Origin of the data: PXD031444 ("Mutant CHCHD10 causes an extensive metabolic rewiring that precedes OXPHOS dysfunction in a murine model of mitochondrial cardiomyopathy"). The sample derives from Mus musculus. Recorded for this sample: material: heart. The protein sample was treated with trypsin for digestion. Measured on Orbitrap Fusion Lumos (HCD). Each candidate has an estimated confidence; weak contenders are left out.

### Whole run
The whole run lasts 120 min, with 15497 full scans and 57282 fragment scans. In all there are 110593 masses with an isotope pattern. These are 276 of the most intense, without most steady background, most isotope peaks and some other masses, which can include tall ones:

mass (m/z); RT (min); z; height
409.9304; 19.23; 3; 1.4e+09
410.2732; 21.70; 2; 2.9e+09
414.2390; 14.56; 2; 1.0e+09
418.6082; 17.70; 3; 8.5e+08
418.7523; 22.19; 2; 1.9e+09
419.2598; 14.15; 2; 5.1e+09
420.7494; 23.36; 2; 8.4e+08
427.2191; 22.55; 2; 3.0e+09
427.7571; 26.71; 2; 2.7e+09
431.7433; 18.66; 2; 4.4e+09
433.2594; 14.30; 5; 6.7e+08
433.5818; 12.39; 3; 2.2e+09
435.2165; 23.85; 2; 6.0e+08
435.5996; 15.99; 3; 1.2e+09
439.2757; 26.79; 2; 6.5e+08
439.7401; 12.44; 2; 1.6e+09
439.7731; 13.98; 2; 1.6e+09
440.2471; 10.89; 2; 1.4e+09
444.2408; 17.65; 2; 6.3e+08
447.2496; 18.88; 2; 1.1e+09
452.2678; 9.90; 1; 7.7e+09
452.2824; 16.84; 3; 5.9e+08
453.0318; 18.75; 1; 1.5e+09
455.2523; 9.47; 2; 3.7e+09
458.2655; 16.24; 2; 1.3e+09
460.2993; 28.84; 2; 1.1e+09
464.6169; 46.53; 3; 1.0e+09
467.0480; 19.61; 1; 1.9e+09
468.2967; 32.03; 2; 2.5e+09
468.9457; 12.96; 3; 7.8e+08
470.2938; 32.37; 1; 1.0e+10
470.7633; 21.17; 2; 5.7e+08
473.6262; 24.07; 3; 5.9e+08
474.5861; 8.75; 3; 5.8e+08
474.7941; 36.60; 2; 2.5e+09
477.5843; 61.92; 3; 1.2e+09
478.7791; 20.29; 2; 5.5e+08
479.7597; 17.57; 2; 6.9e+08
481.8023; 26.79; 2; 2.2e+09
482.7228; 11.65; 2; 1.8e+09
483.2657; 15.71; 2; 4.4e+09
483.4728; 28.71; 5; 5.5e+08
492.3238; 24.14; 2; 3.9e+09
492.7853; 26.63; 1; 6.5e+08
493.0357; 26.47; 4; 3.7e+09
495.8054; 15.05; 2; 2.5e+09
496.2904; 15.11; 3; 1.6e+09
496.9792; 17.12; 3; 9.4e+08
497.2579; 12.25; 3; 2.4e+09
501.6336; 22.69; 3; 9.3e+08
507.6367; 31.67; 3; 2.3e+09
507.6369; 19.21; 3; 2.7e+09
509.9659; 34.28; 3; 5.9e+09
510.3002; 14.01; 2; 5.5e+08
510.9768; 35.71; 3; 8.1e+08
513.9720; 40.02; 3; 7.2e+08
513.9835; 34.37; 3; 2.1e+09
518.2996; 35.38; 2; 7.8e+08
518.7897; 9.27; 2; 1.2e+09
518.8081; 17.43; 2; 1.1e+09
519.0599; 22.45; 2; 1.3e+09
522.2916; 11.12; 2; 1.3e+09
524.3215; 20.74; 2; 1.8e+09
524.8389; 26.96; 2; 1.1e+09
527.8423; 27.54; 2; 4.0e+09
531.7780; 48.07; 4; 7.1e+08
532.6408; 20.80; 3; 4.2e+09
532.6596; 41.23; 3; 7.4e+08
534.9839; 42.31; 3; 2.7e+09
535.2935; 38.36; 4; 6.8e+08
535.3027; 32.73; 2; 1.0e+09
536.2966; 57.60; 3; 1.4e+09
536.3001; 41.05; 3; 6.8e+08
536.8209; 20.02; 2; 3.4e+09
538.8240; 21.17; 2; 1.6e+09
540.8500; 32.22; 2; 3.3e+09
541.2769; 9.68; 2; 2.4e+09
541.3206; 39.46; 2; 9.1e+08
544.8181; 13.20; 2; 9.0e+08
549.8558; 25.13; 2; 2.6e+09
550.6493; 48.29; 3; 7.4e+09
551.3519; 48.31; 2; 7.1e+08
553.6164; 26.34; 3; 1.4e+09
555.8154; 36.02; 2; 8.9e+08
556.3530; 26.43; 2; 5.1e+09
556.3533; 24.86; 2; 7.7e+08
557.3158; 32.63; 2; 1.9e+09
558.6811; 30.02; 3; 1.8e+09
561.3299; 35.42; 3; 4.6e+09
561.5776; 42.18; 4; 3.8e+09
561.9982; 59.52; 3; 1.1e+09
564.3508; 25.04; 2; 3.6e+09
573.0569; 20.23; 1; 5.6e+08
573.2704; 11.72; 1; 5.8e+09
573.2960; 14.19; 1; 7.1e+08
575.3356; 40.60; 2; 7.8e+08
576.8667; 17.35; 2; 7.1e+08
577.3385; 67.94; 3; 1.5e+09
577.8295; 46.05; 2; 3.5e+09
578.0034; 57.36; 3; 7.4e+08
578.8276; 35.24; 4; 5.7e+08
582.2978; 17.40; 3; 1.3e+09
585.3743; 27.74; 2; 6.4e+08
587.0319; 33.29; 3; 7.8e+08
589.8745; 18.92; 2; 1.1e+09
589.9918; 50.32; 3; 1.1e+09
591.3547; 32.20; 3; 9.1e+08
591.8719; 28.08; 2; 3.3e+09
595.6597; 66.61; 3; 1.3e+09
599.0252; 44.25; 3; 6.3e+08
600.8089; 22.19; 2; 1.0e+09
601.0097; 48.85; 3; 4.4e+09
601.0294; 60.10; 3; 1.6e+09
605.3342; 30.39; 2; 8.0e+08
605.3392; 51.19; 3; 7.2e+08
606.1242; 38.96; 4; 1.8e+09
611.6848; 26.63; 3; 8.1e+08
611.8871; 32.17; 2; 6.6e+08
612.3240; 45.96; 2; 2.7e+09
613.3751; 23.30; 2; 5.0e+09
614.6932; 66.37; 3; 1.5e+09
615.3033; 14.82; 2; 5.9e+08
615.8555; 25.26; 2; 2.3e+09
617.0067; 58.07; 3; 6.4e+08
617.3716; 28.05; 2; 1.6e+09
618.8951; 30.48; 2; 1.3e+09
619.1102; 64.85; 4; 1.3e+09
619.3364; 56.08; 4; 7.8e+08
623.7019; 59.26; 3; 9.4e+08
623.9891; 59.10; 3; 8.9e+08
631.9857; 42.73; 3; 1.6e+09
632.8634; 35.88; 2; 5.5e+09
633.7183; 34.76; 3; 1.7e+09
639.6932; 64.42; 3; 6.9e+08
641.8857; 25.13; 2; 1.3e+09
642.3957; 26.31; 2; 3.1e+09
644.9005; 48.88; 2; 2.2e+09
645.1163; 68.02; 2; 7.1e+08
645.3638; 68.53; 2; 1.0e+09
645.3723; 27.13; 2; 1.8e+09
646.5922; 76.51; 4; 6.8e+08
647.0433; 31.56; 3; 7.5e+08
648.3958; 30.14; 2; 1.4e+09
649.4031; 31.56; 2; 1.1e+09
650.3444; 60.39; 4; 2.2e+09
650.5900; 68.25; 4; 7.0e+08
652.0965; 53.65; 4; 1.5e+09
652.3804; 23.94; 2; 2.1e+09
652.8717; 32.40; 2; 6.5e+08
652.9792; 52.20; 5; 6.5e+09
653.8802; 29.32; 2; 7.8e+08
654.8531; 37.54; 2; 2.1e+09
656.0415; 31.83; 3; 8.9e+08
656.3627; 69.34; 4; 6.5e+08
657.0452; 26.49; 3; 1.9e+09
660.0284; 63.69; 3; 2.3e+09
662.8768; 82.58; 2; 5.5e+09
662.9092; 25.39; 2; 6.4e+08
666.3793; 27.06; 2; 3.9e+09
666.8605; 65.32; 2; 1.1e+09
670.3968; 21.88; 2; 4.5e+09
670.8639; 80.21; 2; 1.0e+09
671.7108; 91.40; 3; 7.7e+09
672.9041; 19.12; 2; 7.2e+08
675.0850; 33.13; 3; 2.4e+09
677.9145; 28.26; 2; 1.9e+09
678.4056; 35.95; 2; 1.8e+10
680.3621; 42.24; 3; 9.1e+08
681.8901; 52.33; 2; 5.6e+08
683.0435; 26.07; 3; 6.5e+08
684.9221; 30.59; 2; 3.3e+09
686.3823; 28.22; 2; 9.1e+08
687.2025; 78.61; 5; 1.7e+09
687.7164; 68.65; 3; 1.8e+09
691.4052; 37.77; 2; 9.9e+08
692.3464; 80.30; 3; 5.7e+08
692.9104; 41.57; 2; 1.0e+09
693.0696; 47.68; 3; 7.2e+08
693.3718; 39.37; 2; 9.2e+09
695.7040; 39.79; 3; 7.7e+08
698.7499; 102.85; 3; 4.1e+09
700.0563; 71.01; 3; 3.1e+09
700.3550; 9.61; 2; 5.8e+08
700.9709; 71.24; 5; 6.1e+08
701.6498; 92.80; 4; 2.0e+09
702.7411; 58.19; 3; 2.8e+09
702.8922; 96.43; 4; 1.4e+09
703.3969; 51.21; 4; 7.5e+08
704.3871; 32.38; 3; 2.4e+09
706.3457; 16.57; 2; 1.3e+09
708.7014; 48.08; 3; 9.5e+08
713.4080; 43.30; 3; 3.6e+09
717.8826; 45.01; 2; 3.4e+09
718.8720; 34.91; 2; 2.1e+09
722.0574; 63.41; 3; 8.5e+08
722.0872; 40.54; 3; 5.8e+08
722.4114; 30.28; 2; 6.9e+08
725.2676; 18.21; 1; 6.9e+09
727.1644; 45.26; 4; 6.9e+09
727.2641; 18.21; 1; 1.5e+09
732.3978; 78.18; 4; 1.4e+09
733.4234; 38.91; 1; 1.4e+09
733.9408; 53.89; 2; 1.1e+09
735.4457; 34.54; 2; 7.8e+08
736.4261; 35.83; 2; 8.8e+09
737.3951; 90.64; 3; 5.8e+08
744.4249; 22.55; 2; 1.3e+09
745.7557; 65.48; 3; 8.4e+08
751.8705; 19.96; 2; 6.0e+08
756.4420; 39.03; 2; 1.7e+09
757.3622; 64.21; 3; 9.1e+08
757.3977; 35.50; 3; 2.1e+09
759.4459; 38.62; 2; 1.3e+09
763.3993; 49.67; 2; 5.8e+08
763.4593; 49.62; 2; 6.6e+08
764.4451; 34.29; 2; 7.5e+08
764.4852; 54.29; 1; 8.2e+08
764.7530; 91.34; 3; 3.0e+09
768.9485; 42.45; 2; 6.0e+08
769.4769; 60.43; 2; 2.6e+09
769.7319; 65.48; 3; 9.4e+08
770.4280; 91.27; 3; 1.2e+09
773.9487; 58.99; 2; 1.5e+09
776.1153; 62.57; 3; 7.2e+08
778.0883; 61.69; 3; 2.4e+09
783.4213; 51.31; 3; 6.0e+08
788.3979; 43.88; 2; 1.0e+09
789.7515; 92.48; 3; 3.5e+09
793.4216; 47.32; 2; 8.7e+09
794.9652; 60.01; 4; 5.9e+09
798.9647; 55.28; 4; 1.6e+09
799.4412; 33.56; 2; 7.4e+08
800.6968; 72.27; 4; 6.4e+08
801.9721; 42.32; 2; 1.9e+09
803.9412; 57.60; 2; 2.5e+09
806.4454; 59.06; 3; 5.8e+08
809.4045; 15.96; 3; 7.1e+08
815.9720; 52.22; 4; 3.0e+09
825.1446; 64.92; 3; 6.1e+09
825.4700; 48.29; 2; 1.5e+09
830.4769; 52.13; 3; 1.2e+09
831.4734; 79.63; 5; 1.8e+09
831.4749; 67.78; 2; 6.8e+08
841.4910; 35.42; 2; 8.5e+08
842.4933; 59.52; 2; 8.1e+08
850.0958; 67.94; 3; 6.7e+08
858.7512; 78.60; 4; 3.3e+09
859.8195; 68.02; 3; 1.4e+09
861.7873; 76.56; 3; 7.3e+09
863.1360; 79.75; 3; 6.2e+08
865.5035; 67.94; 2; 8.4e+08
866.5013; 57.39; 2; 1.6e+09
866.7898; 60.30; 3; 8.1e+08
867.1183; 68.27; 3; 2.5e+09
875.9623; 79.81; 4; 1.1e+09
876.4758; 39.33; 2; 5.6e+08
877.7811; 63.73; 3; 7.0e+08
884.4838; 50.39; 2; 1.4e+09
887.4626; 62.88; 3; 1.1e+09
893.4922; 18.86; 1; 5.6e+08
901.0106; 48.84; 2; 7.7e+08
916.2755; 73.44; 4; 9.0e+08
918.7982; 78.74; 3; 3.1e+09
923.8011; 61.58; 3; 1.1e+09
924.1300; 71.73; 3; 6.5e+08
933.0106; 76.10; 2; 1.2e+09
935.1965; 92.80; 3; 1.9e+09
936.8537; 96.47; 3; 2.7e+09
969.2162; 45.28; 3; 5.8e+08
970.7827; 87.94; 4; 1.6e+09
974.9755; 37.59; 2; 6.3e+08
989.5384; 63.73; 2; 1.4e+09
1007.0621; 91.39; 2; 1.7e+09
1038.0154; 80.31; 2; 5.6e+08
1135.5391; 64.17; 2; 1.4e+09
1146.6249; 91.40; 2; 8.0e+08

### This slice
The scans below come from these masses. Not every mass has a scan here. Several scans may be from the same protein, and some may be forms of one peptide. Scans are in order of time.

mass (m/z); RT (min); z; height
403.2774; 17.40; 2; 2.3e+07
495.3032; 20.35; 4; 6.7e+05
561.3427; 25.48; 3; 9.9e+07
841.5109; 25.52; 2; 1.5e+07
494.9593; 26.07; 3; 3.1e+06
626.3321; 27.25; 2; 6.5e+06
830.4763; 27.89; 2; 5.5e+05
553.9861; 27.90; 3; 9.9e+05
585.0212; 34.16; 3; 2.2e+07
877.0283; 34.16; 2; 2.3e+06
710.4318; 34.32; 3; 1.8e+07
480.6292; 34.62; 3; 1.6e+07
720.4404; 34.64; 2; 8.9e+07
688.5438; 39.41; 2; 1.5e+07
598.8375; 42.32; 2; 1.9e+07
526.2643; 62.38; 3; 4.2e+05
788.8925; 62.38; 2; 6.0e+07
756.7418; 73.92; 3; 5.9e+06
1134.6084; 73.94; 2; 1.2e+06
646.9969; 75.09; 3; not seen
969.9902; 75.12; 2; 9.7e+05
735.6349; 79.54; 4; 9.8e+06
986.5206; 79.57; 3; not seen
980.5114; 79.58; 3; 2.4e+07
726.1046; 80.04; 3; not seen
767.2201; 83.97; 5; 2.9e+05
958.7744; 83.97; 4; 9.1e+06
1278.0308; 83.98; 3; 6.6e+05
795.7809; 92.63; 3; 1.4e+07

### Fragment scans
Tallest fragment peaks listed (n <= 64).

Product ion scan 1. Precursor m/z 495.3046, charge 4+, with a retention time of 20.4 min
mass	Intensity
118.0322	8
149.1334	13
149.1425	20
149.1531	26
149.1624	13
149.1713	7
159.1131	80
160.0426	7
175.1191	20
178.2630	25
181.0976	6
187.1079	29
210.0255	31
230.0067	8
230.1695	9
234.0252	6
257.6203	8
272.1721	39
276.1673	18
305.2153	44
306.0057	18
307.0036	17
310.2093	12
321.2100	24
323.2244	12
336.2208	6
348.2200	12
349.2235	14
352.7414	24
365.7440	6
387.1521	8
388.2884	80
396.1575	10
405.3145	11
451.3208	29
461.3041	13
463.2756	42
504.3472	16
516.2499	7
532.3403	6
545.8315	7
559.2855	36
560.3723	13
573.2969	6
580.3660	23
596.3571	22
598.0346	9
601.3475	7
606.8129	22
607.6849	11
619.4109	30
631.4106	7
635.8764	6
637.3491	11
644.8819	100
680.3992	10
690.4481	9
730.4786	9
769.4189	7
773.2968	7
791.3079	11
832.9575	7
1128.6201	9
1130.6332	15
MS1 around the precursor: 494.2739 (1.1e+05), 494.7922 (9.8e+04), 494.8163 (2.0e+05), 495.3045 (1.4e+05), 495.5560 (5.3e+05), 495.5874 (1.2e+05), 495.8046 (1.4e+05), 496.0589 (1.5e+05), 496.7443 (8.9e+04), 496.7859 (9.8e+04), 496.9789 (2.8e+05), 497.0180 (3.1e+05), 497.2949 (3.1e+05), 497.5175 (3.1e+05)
Proposed sequence: SVK(tmtpro)APTVK(tmtpro)PGETR - very strong, 99%
Annotation: 644.8819 y9(2+), 159.1131 a2, 305.2153 intact tag, 559.2855 y5, 619.4109 b3, 187.1079 b2, 596.3571 y8(2+), 175.1191 y1, 276.1673 y2, 310.2093 b3(2+), 680.3992 y10(2+), 730.4786 int. PTVK(tmtpro), 690.4481 b4, 598.0346 y11(3+), 545.8315 y7(2+), 635.8764 y9-H2O(2+)

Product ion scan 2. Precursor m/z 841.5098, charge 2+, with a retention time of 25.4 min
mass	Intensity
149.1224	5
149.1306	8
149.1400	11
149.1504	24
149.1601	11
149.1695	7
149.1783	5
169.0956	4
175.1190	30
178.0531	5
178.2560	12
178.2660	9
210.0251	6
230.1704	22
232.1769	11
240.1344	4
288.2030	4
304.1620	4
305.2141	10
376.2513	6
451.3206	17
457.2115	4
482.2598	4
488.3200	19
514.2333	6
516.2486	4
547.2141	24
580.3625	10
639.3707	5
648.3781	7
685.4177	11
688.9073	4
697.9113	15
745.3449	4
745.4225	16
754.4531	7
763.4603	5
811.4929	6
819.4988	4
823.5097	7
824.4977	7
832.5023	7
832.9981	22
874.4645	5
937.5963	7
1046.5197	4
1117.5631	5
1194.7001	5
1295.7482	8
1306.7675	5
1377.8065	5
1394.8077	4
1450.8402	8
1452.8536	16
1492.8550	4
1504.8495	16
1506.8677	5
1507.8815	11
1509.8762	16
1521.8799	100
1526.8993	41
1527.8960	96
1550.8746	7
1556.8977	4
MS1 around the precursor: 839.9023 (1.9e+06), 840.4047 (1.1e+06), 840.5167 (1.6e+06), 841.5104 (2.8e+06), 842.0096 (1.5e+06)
Proposed sequence: (tmtpro)-AK(tmtpro)EQETVLR - very strong, 99%
Annotation: 175.1190 y1, 832.9981 prec-NH3(2+), 488.3200 y4, 745.4225 y6, 697.9113 b7(2+), 305.2141 intact tag, 1295.7482 b6, 832.5023 prec-H2O(2+), 754.4531 b8(2+), 937.5963 b3, 648.3781 b6(2+), 376.2513 b1, 1306.7675 y8, 1194.7001 b5, 874.4645 y7, 639.3707 b6-H2O(2+), 288.2030 y2, 688.9073 b7-H2O(2+), 1394.8077 b7

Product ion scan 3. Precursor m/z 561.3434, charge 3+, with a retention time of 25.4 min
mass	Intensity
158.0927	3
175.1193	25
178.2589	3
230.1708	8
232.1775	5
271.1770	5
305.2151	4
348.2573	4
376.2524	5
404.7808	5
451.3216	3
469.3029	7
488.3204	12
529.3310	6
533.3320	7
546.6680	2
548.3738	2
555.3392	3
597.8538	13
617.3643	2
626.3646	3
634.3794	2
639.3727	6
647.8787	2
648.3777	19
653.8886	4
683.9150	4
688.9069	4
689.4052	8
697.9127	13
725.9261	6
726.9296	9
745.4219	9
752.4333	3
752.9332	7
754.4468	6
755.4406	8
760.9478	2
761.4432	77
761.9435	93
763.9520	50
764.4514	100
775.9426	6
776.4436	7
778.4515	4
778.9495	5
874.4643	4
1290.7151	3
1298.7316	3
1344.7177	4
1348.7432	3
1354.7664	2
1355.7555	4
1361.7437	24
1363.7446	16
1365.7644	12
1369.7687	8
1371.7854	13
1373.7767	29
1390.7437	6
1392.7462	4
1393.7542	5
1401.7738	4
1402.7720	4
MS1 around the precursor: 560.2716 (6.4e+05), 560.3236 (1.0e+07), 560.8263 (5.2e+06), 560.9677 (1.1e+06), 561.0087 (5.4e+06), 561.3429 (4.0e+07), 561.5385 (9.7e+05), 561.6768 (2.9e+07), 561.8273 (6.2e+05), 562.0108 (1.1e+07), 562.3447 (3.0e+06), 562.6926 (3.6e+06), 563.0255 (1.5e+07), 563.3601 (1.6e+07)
The same neutral mass as scan 2, in a different charge state and at about the same time. Shared peaks include that scan's b1, b6(2+), b7(2+), b8(2+), y1, y4, y6 and y7.
Proposed sequence: (tmtpro)-AK(tmtpro)EQETVLR - very strong, 99%
Annotation: 175.1193 y1, 648.3777 b6(2+), 597.8538 b5(2+), 697.9127 b7(2+), 488.3204 y4, 745.4219 y6, 689.4052 b7-NH3(2+), 533.3320 b4(2+), 469.3029 b3(2+), 639.3727 b6-H2O(2+), 754.4468 b8(2+), 404.7808 b2(2+), 376.2524 b1, 271.1770 y2-NH3, 688.9069 b7-H2O(2+), 653.8886 y8(2+), 874.4643 y7, 305.2151 intact tag, 348.2573 a1, 555.3392 prec-H2O(3+), 158.0927 y1-NH3, 617.3643 y5

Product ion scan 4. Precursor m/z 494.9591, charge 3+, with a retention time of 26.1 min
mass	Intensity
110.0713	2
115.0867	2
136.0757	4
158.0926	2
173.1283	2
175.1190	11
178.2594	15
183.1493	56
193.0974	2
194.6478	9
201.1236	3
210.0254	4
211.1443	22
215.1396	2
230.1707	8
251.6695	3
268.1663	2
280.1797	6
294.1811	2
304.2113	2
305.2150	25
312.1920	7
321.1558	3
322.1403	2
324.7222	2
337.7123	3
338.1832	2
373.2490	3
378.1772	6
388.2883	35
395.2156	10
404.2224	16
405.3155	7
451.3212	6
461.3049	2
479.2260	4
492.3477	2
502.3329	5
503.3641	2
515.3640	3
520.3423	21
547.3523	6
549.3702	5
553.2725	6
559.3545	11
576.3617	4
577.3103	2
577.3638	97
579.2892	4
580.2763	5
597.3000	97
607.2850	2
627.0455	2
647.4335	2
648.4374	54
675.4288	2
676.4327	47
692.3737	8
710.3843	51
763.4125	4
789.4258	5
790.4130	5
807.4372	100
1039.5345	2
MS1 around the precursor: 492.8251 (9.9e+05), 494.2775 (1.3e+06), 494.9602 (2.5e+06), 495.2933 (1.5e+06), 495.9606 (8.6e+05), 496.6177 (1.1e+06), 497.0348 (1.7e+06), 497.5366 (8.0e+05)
Proposed sequence: K(tmtpro)SGVPLTTGYR - strong, 90%; else (tmtpro)-KSGVPLTTGYR - very weak, 5%
The doubt is over which residue is modified.
Annotation (top candidate): 807.4372 y7, 577.3638 b3, 597.3000 y5, 183.1493 int. PL-CO, 648.4374 a4, 710.3843 y6, 676.4327 b4, 305.2150 intact tag, 211.1443 int. PL, 520.3423 b2, 404.2224 y7(2+), 559.3545 b3-H2O, 175.1190 y1, 395.2156 y7-H2O(2+), 692.3737 y6-H2O, 405.3155 a1, 312.1920 int. PLT, 280.1797 b3-H2O(2+), 378.1772 y3-NH3, 549.3702 a3, 790.4130 y7-NH3, 502.3329 b2-H2O, 580.2763 y5-NH3, 789.4258 y7-H2O, 136.0757 immonium Y, 479.2260 y4-NH3, 579.2892 y5-H2O, 321.1558 y2-NH3, 251.6695 b2-H2O(2+), 158.0926 y1-NH3, 492.3477 a2, 322.1403 int. TGY, 338.1832 y2, 215.1396 int. LT, 294.1811 int. PLT-H2O

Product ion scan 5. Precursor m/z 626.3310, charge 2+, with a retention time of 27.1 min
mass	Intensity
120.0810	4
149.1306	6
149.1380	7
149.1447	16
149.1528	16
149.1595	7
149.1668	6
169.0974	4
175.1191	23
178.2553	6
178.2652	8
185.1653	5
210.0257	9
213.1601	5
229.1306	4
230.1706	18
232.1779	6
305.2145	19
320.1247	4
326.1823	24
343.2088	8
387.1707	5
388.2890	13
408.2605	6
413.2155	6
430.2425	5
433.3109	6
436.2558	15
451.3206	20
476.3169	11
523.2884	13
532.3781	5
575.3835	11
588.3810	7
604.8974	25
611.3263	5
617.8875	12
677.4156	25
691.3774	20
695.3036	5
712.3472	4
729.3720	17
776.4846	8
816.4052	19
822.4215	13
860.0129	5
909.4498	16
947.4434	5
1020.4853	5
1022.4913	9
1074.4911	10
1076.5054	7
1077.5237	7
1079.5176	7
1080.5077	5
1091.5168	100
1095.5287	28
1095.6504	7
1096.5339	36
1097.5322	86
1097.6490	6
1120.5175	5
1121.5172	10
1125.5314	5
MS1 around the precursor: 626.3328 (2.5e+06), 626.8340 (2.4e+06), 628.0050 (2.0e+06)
Proposed sequence: (tmtpro)-MSPAMSPAR - very strong, 99%
Annotation: 326.1823 y3-NH3, 175.1191 y1, 691.3774 b4, 305.2145 intact tag, 816.4052 y8, 729.3720 y7, 909.4498 b6, 436.2558 b1, 822.4215 b5, 523.2884 b2, 343.2088 y3, 408.2605 a1, 413.2155 y4-NH3, 387.1707 int. SPAM, 430.2425 y4, 229.1306 y2-NH3, 712.3472 y7-NH3

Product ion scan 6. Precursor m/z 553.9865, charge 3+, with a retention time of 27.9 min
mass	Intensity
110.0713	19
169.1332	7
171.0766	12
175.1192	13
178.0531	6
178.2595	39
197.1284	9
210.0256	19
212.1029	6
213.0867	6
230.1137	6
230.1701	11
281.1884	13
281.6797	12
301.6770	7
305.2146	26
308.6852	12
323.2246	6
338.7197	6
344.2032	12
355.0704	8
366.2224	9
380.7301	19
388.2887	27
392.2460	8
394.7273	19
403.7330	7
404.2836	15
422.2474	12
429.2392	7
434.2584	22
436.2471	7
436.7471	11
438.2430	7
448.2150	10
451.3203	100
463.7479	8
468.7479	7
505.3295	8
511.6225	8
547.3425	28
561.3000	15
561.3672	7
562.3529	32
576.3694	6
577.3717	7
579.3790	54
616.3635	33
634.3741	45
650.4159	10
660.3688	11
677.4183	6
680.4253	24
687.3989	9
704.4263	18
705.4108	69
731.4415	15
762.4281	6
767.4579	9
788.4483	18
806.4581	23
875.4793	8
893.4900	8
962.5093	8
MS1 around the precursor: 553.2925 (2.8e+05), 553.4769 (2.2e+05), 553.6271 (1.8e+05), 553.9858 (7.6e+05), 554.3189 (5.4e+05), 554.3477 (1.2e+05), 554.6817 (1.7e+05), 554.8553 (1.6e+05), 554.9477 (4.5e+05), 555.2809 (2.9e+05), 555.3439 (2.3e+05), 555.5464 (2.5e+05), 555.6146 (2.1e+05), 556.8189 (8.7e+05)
Proposed sequence: (tmtpro)-ELSATSSTQK(tmtpro) - very strong, 99%
Annotation: 451.3203 y1, 705.4108 b4, 579.3790 y2, 634.3741 b3, 616.3635 b3-H2O, 562.3529 y2-NH3, 547.3425 b2, 305.2146 intact tag, 680.4253 y3, 806.4581 b5, 434.2584 b1, 788.4483 b5-H2O, 281.6797 y2-NH3(2+), 767.4579 y4, 687.3989 b4-H2O, 875.4793 b6-H2O, 962.5093 b7-H2O, 893.4900 b6, 561.3672 y2-H2O, 212.1029 int. TQ-H2O, 677.4183 a4, 230.1137 int. TQ

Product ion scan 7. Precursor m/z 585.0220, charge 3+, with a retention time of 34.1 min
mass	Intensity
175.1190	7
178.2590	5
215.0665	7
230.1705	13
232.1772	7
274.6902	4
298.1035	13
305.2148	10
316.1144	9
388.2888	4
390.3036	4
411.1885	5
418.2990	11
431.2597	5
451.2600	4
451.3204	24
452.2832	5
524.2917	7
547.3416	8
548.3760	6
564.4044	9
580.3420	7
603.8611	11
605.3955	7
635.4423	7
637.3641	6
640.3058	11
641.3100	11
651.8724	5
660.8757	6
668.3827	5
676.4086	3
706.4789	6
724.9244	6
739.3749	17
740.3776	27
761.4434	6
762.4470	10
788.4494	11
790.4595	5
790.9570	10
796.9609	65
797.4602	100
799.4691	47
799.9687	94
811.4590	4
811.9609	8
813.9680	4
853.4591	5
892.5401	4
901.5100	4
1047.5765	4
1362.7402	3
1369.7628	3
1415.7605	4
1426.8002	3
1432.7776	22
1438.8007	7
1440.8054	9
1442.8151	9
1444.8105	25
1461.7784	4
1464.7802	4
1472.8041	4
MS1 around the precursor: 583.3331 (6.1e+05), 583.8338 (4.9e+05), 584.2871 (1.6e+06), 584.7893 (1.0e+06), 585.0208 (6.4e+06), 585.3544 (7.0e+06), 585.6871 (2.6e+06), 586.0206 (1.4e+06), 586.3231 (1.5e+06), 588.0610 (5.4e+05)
Proposed sequence: (tmtpro)-IEGTRGEAALK(tmtpro) - strong, 90%
Annotation: 451.3204 y1, 418.2990 b1, 603.8611 y9(2+), 305.2148 intact tag, 564.4044 y2, 547.3416 b2, 635.4423 y3, 524.2917 b7(2+), 706.4789 y4, 431.2597 b5(2+), 668.3827 y10(2+), 651.8724 b10(2+), 901.5100 b6-NH3, 892.5401 y6, 451.2600 b6-NH3(2+), 390.3036 a1, 1047.5765 b7

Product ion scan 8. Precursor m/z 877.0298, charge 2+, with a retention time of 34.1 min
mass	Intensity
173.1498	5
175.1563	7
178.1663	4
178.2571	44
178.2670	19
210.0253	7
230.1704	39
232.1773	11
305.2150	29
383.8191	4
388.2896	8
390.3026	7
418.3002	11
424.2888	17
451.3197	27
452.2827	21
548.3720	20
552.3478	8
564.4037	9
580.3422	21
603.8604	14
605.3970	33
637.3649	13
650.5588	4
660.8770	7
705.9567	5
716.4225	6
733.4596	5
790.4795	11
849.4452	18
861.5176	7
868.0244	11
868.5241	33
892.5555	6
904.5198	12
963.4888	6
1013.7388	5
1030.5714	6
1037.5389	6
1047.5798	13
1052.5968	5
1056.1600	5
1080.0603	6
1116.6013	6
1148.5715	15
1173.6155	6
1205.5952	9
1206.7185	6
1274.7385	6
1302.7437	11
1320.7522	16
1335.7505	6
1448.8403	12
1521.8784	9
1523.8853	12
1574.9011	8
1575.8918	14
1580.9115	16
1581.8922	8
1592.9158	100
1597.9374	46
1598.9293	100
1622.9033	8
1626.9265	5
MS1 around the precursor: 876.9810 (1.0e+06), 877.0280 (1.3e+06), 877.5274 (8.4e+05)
Same neutral mass as scan 7, at another charge and at about the same time. The peaks in common include that scan's b1, b7, y1, y2, y6 and y9(2+).
Proposed sequence: (tmtpro)-IEGTRGEAALK(tmtpro) - very strong, 99%
Annotation: 868.5241 prec-NH3(2+), 305.2150 intact tag, 451.3197 y1, 603.8604 y9(2+), 1047.5798 b7, 868.0244 prec-H2O(2+), 1302.7437 b10, 418.3002 b1, 564.4037 y2, 861.5176 b5, 390.3026 a1, 1274.7385 a10, 1206.7185 y9, 1335.7505 y10, 892.5555 y6
Another precursor seems to contribute: (tmtpro)-FQGPDNGQGPK(tmtpro), charge 2, m/z 876.99; its peaks: 548.3720 y2, 580.3422 b2, 605.3970 y3, 637.3649 b3, 733.4596 y4, 790.4795 y5, 849.4452 b5, 904.5198 y6, 963.4888 b6, 1116.6013 y8, 1148.5715 b8, 1173.6155 y9, 1205.5952 b9

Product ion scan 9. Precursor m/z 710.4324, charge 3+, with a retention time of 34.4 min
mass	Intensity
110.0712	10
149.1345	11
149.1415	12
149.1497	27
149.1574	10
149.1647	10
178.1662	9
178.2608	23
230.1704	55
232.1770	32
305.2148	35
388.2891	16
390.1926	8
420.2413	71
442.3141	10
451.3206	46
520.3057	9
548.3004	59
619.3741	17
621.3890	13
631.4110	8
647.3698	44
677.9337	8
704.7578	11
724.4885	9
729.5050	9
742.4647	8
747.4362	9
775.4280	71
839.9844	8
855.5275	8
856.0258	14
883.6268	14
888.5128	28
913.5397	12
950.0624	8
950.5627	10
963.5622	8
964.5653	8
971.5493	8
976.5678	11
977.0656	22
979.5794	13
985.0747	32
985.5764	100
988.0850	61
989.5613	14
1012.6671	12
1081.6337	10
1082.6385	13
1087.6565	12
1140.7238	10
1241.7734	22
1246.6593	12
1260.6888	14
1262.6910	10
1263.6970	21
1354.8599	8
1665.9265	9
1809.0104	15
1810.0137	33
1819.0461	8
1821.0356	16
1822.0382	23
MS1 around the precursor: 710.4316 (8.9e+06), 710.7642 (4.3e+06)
Proposed sequence: (tmtpro)-DQVQITQEK(tmtpro)K(tmtpro) - very strong, 99%
Annotation: 420.2413 b1, 775.4280 b4, 548.3004 b2, 451.3206 y1, 647.3698 b3, 305.2148 intact tag, 888.5128 b5, 1241.7734 y5, 619.3741 a3, 856.0258 y9(2+) 13C, 883.6268 y2, 989.5613 b6, 621.3890 y5(2+), 1246.6593 b8, 1012.6671 y3, 704.7578 prec-NH3(3+), 442.3141 y2(2+), 1140.7238 y4, 520.3057 a2, 747.4362 a4, 855.5275 y9(2+), 677.9337 y6(2+), 839.9844 b9(2+), 971.5493 b6-H2O, 1354.8599 y6

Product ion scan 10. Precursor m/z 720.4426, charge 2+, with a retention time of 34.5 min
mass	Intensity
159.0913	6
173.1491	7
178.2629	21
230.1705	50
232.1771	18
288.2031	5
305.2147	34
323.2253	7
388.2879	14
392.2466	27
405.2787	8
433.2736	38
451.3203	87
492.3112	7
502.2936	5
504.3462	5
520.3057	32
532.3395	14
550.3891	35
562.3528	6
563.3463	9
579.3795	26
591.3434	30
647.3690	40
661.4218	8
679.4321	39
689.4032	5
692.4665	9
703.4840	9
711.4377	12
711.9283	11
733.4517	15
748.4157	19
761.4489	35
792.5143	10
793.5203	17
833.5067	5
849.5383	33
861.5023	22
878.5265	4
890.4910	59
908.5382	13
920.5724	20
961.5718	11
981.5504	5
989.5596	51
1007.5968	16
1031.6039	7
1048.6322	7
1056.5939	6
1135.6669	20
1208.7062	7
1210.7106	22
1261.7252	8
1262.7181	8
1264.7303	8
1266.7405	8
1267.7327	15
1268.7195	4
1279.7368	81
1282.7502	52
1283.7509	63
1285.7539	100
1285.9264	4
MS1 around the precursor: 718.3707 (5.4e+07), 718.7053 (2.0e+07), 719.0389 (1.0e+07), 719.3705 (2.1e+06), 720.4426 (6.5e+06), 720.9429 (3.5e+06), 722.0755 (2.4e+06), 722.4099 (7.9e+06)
Proposed sequence: (tmtpro)-SQAGIEVK(tmtpro) - very strong, 99%
Annotation: 451.3203 y1, 890.4910 b6, 989.5596 b7, 679.4321 y3, 550.3891 y2, 761.4489 b5, 305.2147 intact tag, 849.5383 y5, 520.3057 b2, 591.3434 b3, 392.2466 b1, 920.5724 y6, 733.4517 a5, 711.4377 prec-H2O(2+), 711.9283 prec-NH3(2+), 792.5143 y4, 563.3463 a3, 661.4218 y3-H2O, 1031.6039 y7-NH3, 1048.6322 y7, 492.3112 a2, 502.2936 b2-H2O

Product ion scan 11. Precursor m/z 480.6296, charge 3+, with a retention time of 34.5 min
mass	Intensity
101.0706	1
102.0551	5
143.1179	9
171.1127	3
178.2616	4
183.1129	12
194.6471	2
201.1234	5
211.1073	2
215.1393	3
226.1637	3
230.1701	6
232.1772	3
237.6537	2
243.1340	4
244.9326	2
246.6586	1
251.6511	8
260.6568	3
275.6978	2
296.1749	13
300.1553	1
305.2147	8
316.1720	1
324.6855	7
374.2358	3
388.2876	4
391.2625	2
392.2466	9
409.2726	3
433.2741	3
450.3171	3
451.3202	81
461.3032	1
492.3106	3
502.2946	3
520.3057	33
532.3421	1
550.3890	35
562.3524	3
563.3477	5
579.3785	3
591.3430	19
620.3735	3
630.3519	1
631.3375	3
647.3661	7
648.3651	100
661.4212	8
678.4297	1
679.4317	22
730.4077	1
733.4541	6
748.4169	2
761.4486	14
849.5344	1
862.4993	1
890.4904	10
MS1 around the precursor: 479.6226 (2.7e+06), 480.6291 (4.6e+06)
The same neutral mass as scan 10, at another charge and at about the same time. Shared peaks include scan 10's b2, b3, b5, b6, y1, y2, y3 and y5.
Proposed sequence: (tmtpro)-SQAGIEVK(tmtpro) - very strong, 99%
Annotation: 648.3651 b4, 451.3202 y1, 550.3890 y2, 520.3057 b2, 679.4317 y3, 591.3430 b3, 761.4486 b5, 890.4904 b6, 392.2466 b1, 143.1179 int. GI-CO, 305.2147 intact tag, 661.4212 y3-H2O, 733.4541 a5, 102.0551 immonium E, 563.3477 a3, 243.1340 int. IE, 492.3106 a2, 171.1127 int. GI, 226.1637 y1(2+), 502.2946 b2-H2O, 631.3375 b4-NH3, 620.3735 a4, 215.1393 int. IE-CO, 275.6978 y2(2+), 630.3519 b4-H2O, 862.4993 a6, 101.0706 immonium Q, 849.5344 y5, 300.1553 int. GIE

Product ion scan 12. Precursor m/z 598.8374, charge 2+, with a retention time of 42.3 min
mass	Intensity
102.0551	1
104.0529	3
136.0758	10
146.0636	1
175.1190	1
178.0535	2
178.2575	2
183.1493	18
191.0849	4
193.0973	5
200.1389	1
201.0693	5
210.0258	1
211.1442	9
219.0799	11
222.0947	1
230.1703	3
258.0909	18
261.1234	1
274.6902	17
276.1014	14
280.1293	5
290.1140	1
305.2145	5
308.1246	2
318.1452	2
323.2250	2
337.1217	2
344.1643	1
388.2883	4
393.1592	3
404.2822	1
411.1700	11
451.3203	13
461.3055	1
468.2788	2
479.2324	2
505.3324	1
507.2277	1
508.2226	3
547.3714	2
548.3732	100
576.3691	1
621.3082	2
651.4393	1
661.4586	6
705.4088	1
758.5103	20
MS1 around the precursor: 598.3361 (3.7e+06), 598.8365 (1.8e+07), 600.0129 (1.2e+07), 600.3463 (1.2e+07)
Proposed sequence: MSGYPLPK(tmtpro) - very strong, 99%
Annotation: 548.3732 y2, 758.5103 y4, 258.0909 b3-H2O, 183.1493 int. PL-CO, 276.1014 b3, 451.3203 y1, 219.0799 b2, 136.0758 immonium Y, 211.1442 int. PL, 661.4586 y3, 305.2145 intact tag, 201.0693 b2-H2O, 191.0849 a2, 104.0529 immonium M, 308.1246 int. SGY, 318.1452 int. GYP, 261.1234 int. YP, 290.1140 int. SGY-H2O

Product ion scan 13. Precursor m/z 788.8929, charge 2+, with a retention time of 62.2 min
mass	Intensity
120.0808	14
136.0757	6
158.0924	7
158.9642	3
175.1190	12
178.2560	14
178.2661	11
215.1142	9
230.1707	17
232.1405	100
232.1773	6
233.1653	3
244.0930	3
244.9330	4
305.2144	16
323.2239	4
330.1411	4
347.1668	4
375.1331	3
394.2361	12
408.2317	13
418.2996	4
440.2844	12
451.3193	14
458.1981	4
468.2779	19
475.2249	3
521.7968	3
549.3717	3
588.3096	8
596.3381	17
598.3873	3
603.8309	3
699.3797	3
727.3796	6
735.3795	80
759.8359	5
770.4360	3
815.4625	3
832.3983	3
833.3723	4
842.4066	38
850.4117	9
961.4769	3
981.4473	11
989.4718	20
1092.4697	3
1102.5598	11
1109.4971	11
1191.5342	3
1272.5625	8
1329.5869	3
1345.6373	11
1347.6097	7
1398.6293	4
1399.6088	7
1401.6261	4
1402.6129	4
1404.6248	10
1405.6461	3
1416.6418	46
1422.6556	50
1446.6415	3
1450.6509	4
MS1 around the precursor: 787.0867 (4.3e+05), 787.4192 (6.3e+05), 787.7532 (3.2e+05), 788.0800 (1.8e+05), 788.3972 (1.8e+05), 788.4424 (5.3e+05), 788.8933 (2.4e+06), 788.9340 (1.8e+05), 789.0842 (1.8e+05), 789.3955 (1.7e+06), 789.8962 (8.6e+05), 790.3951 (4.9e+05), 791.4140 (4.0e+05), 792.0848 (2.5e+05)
Proposed sequence: (tmtpro)-YQMDFLQDGR - very strong, 99%
Annotation: 232.1405 y2, 735.3795 y6, 842.4066 b4, 989.4718 b5, 468.2779 b1, 596.3381 b2, 305.2144 intact tag, 120.0808 immonium F, 175.1190 y1, 440.2844 a1, 1345.6373 b8, 1109.4971 y9, 1102.5598 b6, 981.4473 y8, 850.4117 y7, 215.1142 y2-NH3, 588.3096 y5, 158.0924 y1-NH3, 136.0757 immonium Y, 727.3796 b3, 347.1668 y3, 833.3723 y7-NH3, 458.1981 y4-NH3, 330.1411 y3-NH3, 961.4769 a5, 475.2249 y4, 1092.4697 y9-NH3, 244.0930 int. QD, 375.1331 int. QMD, 832.3983 y7-H2O, 699.3797 a3

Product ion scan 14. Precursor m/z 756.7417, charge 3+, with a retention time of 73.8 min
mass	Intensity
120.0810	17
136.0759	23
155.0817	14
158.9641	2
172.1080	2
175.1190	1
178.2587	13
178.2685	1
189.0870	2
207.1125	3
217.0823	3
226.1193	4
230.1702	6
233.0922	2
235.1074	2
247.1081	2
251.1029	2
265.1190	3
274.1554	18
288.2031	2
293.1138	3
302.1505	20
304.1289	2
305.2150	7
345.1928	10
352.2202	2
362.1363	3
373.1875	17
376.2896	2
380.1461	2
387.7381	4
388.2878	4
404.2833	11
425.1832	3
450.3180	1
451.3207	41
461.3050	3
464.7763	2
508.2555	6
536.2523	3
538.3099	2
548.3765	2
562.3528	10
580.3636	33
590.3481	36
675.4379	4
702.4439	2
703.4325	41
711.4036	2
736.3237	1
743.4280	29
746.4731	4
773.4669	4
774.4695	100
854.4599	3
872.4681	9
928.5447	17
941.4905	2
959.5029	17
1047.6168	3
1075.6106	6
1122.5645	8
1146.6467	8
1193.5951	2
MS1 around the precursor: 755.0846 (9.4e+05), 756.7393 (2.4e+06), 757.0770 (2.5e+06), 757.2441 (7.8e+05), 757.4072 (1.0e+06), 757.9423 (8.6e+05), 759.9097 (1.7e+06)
Proposed sequence: (tmtpro)-VGEIAPGFAYSEYEK(tmtpro) - very strong, 99%
Annotation: 774.4695 b5, 451.3207 y1, 703.4325 b4, 590.3481 b3, 580.3636 y2, 743.4280 y3, 136.0759 immonium Y, 302.1505 int. PGF, 928.5447 b7, 373.1875 int. APGF, 959.5029 y5, 120.0810 immonium F, 155.0817 int. PG, 404.2833 b1, 562.3528 a3, 872.4681 y4, 1122.5645 y6, 1146.6467 b9, 305.2150 intact tag, 1075.6106 b8, 675.4379 a4, 746.4731 a5, 226.1193 int. APG, 362.1363 int. YSE-H2O, 265.1190 int. EY-CO, 217.0823 int. SE, 461.3050 b2, 854.4599 y4-H2O, 536.2523 int. PGFAY, 1047.6168 a8, 207.1125 int. AY-CO, 293.1138 int. EY, 380.1461 int. YSE, 233.0922 int. YS-H2O, 1193.5951 y7, 251.1029 int. YS, 376.2896 a1, 189.0870 int. SE-CO, 941.4905 y5-H2O, 235.1074 int. AY

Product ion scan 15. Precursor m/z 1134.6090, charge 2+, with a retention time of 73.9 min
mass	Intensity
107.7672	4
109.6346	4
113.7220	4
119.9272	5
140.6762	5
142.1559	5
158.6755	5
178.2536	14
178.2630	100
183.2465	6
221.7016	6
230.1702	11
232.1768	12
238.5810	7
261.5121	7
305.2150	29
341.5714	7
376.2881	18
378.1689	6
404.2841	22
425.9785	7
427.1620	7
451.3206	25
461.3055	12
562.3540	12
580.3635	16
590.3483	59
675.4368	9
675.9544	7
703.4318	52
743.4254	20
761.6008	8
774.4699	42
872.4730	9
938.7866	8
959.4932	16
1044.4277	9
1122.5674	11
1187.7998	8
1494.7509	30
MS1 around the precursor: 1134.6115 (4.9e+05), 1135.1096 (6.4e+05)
The same neutral mass as scan 14, at another charge and at about the same time. Recurring here: scan 14's b3, b4, b5, y1, y2, y3, y4 and y6.
Proposed sequence: (tmtpro)-VGEIAPGFAYSEYEK(tmtpro) - very strong, 99%
Annotation: 590.3483 b3, 703.4318 b4, 774.4699 b5, 1494.7509 y10, 305.2150 intact tag, 451.3206 y1, 404.2841 b1, 743.4254 y3, 376.2881 a1, 580.3635 y2, 562.3540 a3, 461.3055 b2, 1122.5674 y6, 675.4368 a4, 872.4730 y4

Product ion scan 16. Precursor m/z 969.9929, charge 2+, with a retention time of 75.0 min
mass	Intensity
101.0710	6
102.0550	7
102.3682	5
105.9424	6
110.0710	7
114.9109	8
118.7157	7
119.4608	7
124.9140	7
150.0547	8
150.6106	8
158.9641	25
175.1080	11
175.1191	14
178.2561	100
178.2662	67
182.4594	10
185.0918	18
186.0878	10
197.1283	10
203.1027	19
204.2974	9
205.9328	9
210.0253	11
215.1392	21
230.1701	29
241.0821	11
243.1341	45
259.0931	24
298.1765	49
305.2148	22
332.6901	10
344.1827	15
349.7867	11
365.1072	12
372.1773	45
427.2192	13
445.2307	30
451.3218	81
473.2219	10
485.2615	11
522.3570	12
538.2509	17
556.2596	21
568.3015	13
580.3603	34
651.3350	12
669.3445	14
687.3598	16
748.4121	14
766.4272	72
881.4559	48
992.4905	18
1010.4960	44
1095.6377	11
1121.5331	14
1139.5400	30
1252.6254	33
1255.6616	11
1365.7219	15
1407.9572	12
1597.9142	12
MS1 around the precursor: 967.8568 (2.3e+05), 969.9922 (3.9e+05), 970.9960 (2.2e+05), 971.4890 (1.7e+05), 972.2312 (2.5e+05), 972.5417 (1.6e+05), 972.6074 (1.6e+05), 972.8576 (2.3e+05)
Proposed sequence: TTLEELLEEDGEEK(tmtpro) - very strong, 99%
Annotation: 451.3218 y1, 766.4272 y4, 298.1765 b3-H2O, 881.4559 y5, 372.1773 int. LEE, 243.1341 int. LE, 1010.4960 y6, 580.3603 y2, 1252.6254 y8, 1139.5400 y7, 445.2307 b4, 259.0931 int. EE, 305.2148 intact tag, 556.2596 b5-H2O, 215.1392 int. TL, 203.1027 b2, 185.0918 b2-H2O, 992.4905 y6-H2O, 687.3598 b6, 1365.7219 y9, 344.1827 int. TLE, 669.3445 b6-H2O, 748.4121 y4-H2O, 1121.5331 y7-H2O, 427.2192 b4-H2O, 485.2615 int. LEEL, 175.1080 a2, 241.0821 int. EE-H2O, 473.2219 int. TLEE, 197.1283 int. TL-H2O, 102.0550 immonium E

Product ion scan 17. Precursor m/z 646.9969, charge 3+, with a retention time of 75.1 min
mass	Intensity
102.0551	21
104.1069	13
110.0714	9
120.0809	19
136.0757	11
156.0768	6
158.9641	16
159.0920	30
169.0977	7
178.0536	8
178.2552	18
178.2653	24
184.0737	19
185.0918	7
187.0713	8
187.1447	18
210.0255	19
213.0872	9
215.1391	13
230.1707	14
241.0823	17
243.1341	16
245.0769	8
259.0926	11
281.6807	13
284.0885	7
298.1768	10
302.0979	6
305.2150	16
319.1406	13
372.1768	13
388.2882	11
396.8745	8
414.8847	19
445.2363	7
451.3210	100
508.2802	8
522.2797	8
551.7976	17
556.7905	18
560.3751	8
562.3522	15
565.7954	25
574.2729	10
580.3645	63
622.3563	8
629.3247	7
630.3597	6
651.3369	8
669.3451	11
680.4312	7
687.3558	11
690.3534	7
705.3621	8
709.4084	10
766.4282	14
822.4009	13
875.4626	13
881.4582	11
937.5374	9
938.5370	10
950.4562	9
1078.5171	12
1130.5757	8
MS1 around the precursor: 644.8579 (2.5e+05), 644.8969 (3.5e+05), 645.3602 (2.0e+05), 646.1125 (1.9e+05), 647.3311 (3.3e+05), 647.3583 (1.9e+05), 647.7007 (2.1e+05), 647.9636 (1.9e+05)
The same neutral mass as scan 16, at another charge and at about the same time. Recurring here: that scan's b6, y1, y2, y4 and y5.
Proposed sequence: TTLEELLEEDGEEK(tmtpro) - very strong, 99%
Annotation: 451.3210 y1, 580.3645 y2, 102.0551 immonium E, 305.2150 intact tag, 562.3522 y2-H2O, 766.4282 y4, 372.1768 int. LEE, 281.6807 y2-H2O(2+), 687.3558 b6, 881.4582 y5, 669.3451 b6-H2O, 298.1768 b3-H2O, 709.4084 y3, 574.2729 b5, 284.0885 int. EDG-H2O, 185.0918 b2-H2O, 302.0979 int. EDG

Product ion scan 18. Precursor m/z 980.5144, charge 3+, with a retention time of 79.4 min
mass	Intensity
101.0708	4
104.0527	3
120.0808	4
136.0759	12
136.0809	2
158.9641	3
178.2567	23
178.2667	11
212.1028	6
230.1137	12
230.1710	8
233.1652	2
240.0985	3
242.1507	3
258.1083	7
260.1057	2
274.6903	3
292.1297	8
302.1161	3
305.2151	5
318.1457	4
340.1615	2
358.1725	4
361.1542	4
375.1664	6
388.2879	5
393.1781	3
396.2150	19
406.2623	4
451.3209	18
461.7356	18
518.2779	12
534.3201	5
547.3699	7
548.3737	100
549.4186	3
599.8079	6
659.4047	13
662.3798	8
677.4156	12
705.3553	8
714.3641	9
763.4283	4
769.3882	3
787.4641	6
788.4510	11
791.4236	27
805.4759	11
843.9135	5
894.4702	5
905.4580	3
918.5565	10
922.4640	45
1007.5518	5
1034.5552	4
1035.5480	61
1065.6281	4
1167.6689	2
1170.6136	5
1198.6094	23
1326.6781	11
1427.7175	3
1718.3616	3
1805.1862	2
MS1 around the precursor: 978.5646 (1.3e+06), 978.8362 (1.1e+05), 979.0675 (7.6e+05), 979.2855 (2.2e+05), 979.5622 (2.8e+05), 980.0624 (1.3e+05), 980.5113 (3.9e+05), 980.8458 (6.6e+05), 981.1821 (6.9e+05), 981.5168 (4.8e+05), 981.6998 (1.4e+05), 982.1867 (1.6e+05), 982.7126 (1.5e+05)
Proposed sequence: (tmtpro)-TQQEMLYQTQMSTFIQEPK(tmtpro) - very strong, 99%
Annotation: 548.3737 y2, 1035.5480 b6, 922.4640 b5, 791.4236 b4, 1198.6094 b7, 451.3209 y1, 659.4047 y3-H2O, 136.0759 immonium Y, 230.1137 int. QT, 677.4156 y3, 805.4759 y4, 788.4510 y4-NH3, 1326.6781 b8, 918.5565 y5, 662.3798 b3, 292.1297 int. YQ, 258.1083 int. QE, 787.4641 y4-H2O, 375.1664 int. YQT-H2O, 212.1028 int. QT-H2O, 534.3201 b2, 1007.5518 a6, 1170.6136 a7, 894.4702 a5, 305.2151 intact tag, 361.1542 int. TQM, 406.2623 b1, 101.0708 immonium Q, 1065.6281 y6, 763.4283 a4, 120.0808 immonium F, 358.1725 int. QTQ, 104.0527 immonium M, 393.1781 int. YQT, 1427.7175 b9, 274.6903 y2(2+), 242.1507 int. IQ, 240.0985 int. QE-H2O, 340.1615 int. QTQ-H2O, 260.1057 int. QM

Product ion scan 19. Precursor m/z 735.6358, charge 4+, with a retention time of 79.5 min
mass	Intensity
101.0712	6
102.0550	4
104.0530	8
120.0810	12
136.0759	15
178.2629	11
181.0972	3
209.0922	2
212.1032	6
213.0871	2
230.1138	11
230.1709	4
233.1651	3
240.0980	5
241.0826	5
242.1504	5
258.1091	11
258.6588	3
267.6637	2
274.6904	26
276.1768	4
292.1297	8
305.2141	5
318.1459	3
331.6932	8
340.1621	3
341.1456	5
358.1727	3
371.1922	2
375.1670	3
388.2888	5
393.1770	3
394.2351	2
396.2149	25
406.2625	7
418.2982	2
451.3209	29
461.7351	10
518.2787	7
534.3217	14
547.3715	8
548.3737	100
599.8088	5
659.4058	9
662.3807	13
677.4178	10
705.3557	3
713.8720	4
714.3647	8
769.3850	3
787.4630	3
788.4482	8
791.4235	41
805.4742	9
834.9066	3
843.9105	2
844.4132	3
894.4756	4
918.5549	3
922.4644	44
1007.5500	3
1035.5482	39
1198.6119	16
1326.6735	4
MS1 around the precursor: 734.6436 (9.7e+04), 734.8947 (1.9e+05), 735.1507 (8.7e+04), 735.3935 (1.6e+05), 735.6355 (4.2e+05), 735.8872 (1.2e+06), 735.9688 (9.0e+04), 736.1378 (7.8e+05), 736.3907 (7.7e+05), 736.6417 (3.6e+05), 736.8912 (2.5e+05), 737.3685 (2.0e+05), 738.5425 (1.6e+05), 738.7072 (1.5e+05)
The same neutral mass as scan 18, at another charge and at about the same time. Recurring here: scan 18's b7, b8, y1, y2, y2(2+), y3, y4 and y5.
Proposed sequence: (tmtpro)-TQQEMLYQTQMSTFIQEPK(tmtpro) - very strong, 99%
Annotation: 548.3737 y2, 922.4644 b5, 791.4235 b4, 1035.5482 b6, 451.3209 y1, 274.6904 y2(2+), 1198.6119 b7, 136.0759 immonium Y, 534.3217 b2, 662.3807 b3, 120.0810 immonium F, 230.1138 int. QT, 258.1091 int. QE, 677.4178 y3, 659.4058 y3-H2O, 805.4742 y4, 788.4482 y4-NH3, 104.0530 immonium M, 292.1297 int. YQ, 406.2625 b1, 101.0712 immonium Q, 212.1032 int. QT-H2O, 240.0980 int. QE-H2O, 242.1504 int. IQ, 305.2141 intact tag, 1326.6735 b8, 102.0550 immonium E, 340.1621 int. QTQ-H2O, 375.1670 int. YQT-H2O, 918.5549 y5, 358.1727 int. QTQ, 787.4630 y4-H2O, 1007.5500 a6, 393.1770 int. YQT, 394.2351 y4-H2O(2+), 371.1922 int. IQE

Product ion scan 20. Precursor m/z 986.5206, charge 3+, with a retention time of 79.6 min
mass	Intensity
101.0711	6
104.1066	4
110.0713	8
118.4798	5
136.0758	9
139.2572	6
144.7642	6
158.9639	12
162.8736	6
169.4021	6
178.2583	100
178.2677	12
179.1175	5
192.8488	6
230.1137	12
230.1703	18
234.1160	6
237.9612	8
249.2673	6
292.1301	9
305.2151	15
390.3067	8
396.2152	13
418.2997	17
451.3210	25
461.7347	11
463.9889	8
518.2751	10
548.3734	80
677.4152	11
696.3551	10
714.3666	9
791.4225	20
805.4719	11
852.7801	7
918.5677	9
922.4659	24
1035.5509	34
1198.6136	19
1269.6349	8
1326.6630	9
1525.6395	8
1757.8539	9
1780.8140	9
Proposed sequence: (tmtpro)-TQQEMLYQTQM(ox)STFIQEPK(tmtpro) via the M+2 peak - strong, 90%
Annotation: 548.3734 y2, 1035.5509 b6, 451.3210 y1, 922.4659 b5, 791.4225 b4, 1198.6136 b7, 305.2151 intact tag, 805.4719 y4, 677.4152 y3, 1326.6630 b8, 918.5677 y5, 136.0758 immonium Y, 101.0711 immonium Q

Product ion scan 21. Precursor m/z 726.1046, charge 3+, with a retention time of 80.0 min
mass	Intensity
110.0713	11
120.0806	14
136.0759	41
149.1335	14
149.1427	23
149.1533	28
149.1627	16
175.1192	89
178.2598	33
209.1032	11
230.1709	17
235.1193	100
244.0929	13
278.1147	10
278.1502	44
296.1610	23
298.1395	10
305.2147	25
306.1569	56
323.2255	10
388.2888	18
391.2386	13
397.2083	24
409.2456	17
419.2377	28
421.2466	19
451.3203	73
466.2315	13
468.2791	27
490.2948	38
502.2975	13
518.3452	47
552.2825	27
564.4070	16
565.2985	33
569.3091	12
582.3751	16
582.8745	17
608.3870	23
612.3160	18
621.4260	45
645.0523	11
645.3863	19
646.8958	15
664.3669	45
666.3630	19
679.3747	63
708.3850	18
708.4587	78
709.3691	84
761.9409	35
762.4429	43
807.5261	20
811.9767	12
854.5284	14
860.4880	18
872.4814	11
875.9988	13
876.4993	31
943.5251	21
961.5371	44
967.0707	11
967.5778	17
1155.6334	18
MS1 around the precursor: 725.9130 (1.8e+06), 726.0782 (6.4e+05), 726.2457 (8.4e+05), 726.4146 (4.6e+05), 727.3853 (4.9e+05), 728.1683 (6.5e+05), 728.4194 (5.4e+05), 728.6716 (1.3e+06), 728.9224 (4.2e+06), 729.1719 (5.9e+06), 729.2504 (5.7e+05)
Proposed sequence: VPAPAEVPVTPPTLVSGLK(tmtpro) - very strong, 99%
Annotation: 708.4587 y4, 451.3203 y1, 664.3669 b7, 621.4260 y3, 961.5371 b10, 278.1502 int. TPP-H2O, 565.2985 b6, 305.2147 intact tag, 397.2083 int. PAEV, 296.1610 int. TPP, 608.3870 y9(2+), 943.5251 b10-H2O, 807.5261 y5, 1155.6334 b12, 860.4880 b9, 409.2456 int. PPTL, 564.4070 y2, 466.2315 int. PAPAE, 298.1395 int. PAE

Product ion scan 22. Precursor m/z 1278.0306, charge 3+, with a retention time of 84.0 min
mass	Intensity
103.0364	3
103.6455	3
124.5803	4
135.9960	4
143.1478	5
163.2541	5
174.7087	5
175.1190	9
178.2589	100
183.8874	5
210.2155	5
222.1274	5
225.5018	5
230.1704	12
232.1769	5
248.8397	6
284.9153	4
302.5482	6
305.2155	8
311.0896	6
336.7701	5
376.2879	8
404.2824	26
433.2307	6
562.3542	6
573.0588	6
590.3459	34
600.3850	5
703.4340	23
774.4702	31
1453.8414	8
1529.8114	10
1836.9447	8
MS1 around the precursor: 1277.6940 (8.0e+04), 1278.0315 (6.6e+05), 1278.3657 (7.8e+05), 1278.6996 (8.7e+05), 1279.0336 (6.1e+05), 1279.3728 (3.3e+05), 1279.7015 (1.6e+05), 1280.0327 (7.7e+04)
Against scan 15, this peptide measures about 1563.87 Da heavier. Shared peaks include scan 15's b1, b3, b4 and b5.
Proposed sequence: (tmtpro)-VGEIAPGFAYSEYEK(tmtpro)EYEK(tmtpro)EQALIR - strong, 90%
Annotation: 590.3459 b3, 774.4702 b5, 404.2824 b1, 703.4340 b4, 1529.8114 y20(2+), 175.1190 y1, 1453.8414 y9, 376.2879 a1, 305.2155 intact tag, 562.3542 a3, 600.3850 y5

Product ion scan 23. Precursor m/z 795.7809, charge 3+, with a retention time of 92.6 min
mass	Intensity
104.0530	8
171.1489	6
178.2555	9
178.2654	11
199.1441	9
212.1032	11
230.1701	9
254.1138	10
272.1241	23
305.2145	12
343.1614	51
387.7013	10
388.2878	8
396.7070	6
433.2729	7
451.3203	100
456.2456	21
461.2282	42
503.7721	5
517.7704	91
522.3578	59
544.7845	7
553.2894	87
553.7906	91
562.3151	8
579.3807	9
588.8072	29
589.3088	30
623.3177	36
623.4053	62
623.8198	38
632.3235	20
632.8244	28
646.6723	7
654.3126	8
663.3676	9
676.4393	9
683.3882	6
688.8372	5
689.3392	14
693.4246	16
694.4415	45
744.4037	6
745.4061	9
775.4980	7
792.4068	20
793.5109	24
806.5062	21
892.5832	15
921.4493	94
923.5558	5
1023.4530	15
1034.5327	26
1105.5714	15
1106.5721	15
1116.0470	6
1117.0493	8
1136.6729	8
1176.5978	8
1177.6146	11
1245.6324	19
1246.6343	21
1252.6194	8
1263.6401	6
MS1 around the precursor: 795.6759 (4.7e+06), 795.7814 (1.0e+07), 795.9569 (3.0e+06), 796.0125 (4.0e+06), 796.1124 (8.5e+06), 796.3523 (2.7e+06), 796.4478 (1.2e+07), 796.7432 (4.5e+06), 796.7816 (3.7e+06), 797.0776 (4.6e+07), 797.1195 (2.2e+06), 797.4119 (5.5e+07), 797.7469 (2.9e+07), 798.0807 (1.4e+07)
Proposed sequence: (tmtpro)-QETEEIAASMVVVATAK(tmtpro) - very strong, 99%
Annotation: 451.3203 y1, 921.4493 b5, 623.4053 y3, 522.3578 y2, 694.4415 y4, 1034.5327 b6, 793.5109 y5, 1246.6343 b9-H2O 13C, 792.4068 b4, 1245.6324 b9-H2O, 892.5832 y6, 1106.5721 b7 13C, 1105.5714 b7, 305.2145 intact tag, 663.3676 b3, 562.3151 b2, 104.0530 immonium M, 1176.5978 b8, 775.4980 y5-H2O, 433.2729 b1, 1263.6401 b9

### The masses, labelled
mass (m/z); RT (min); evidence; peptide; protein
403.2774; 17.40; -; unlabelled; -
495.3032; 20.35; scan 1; SVK(tmtpro)APTVK(tmtpro)PGETR; Ttn
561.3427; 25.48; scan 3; (tmtpro)-AK(tmtpro)EQETVLR; Ttn
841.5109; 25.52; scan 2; (tmtpro)-AK(tmtpro)EQETVLR; Ttn
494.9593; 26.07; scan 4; K(tmtpro)SGVPLTTGYR (site uncertain); Ttn
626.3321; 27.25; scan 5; (tmtpro)-MSPAMSPAR; Ttn
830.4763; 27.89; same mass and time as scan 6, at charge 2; (tmtpro)-ELSATSSTQK(tmtpro); Ttn
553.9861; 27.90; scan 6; (tmtpro)-ELSATSSTQK(tmtpro); Ttn
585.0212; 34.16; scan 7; (tmtpro)-IEGTRGEAALK(tmtpro); Ttn
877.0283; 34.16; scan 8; (tmtpro)-IEGTRGEAALK(tmtpro); Ttn
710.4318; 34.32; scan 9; (tmtpro)-DQVQITQEK(tmtpro)K(tmtpro); Ttn
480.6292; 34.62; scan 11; (tmtpro)-SQAGIEVK(tmtpro); Ttn
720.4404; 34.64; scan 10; (tmtpro)-SQAGIEVK(tmtpro); Ttn
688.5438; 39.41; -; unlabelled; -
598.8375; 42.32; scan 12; MSGYPLPK(tmtpro); Ttn
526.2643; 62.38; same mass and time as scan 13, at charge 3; (tmtpro)-YQMDFLQDGR; Ttn
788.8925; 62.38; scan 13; (tmtpro)-YQMDFLQDGR; Ttn
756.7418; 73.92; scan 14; (tmtpro)-VGEIAPGFAYSEYEK(tmtpro); Ttn
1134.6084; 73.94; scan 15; (tmtpro)-VGEIAPGFAYSEYEK(tmtpro); Ttn
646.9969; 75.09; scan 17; TTLEELLEEDGEEK(tmtpro); Ttn
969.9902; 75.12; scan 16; TTLEELLEEDGEEK(tmtpro); Ttn
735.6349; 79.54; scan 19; (tmtpro)-TQQEMLYQTQMSTFIQEPK(tmtpro); Ttn
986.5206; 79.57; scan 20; (tmtpro)-TQQEMLYQTQM(ox)STFIQEPK(tmtpro) via the M+2 peak; Ttn
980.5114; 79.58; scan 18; (tmtpro)-TQQEMLYQTQMSTFIQEPK(tmtpro); Ttn
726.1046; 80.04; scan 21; VPAPAEVPVTPPTLVSGLK(tmtpro); Ttn
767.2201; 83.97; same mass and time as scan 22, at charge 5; (tmtpro)-VGEIAPGFAYSEYEK(tmtpro)EYEK(tmtpro)EQALIR; Ttn
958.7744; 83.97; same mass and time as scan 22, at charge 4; (tmtpro)-VGEIAPGFAYSEYEK(tmtpro)EYEK(tmtpro)EQALIR; Ttn
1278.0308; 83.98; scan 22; (tmtpro)-VGEIAPGFAYSEYEK(tmtpro)EYEK(tmtpro)EQALIR; Ttn
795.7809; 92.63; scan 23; (tmtpro)-QETEEIAASMVVVATAK(tmtpro); Ttn

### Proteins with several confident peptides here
- Scans 1, 2, 3, 4, 5, 6, 7, 8, 9, 10, 11, 12, 13, 14, 15, 16, 17, 18, 19, 20, 21, 22 and 23: 16 peptides of Titin (Ttn, A2ASS6). These scans cover residues 558-574, 639-648, 667-675, 846-855, 859-871, 895-902, 935-953, 1119-1129, 1185-1228, 1267-1280, 1316-1323, 1339-1348, 1419-1427 and 1612-1622 of its 35213 residues.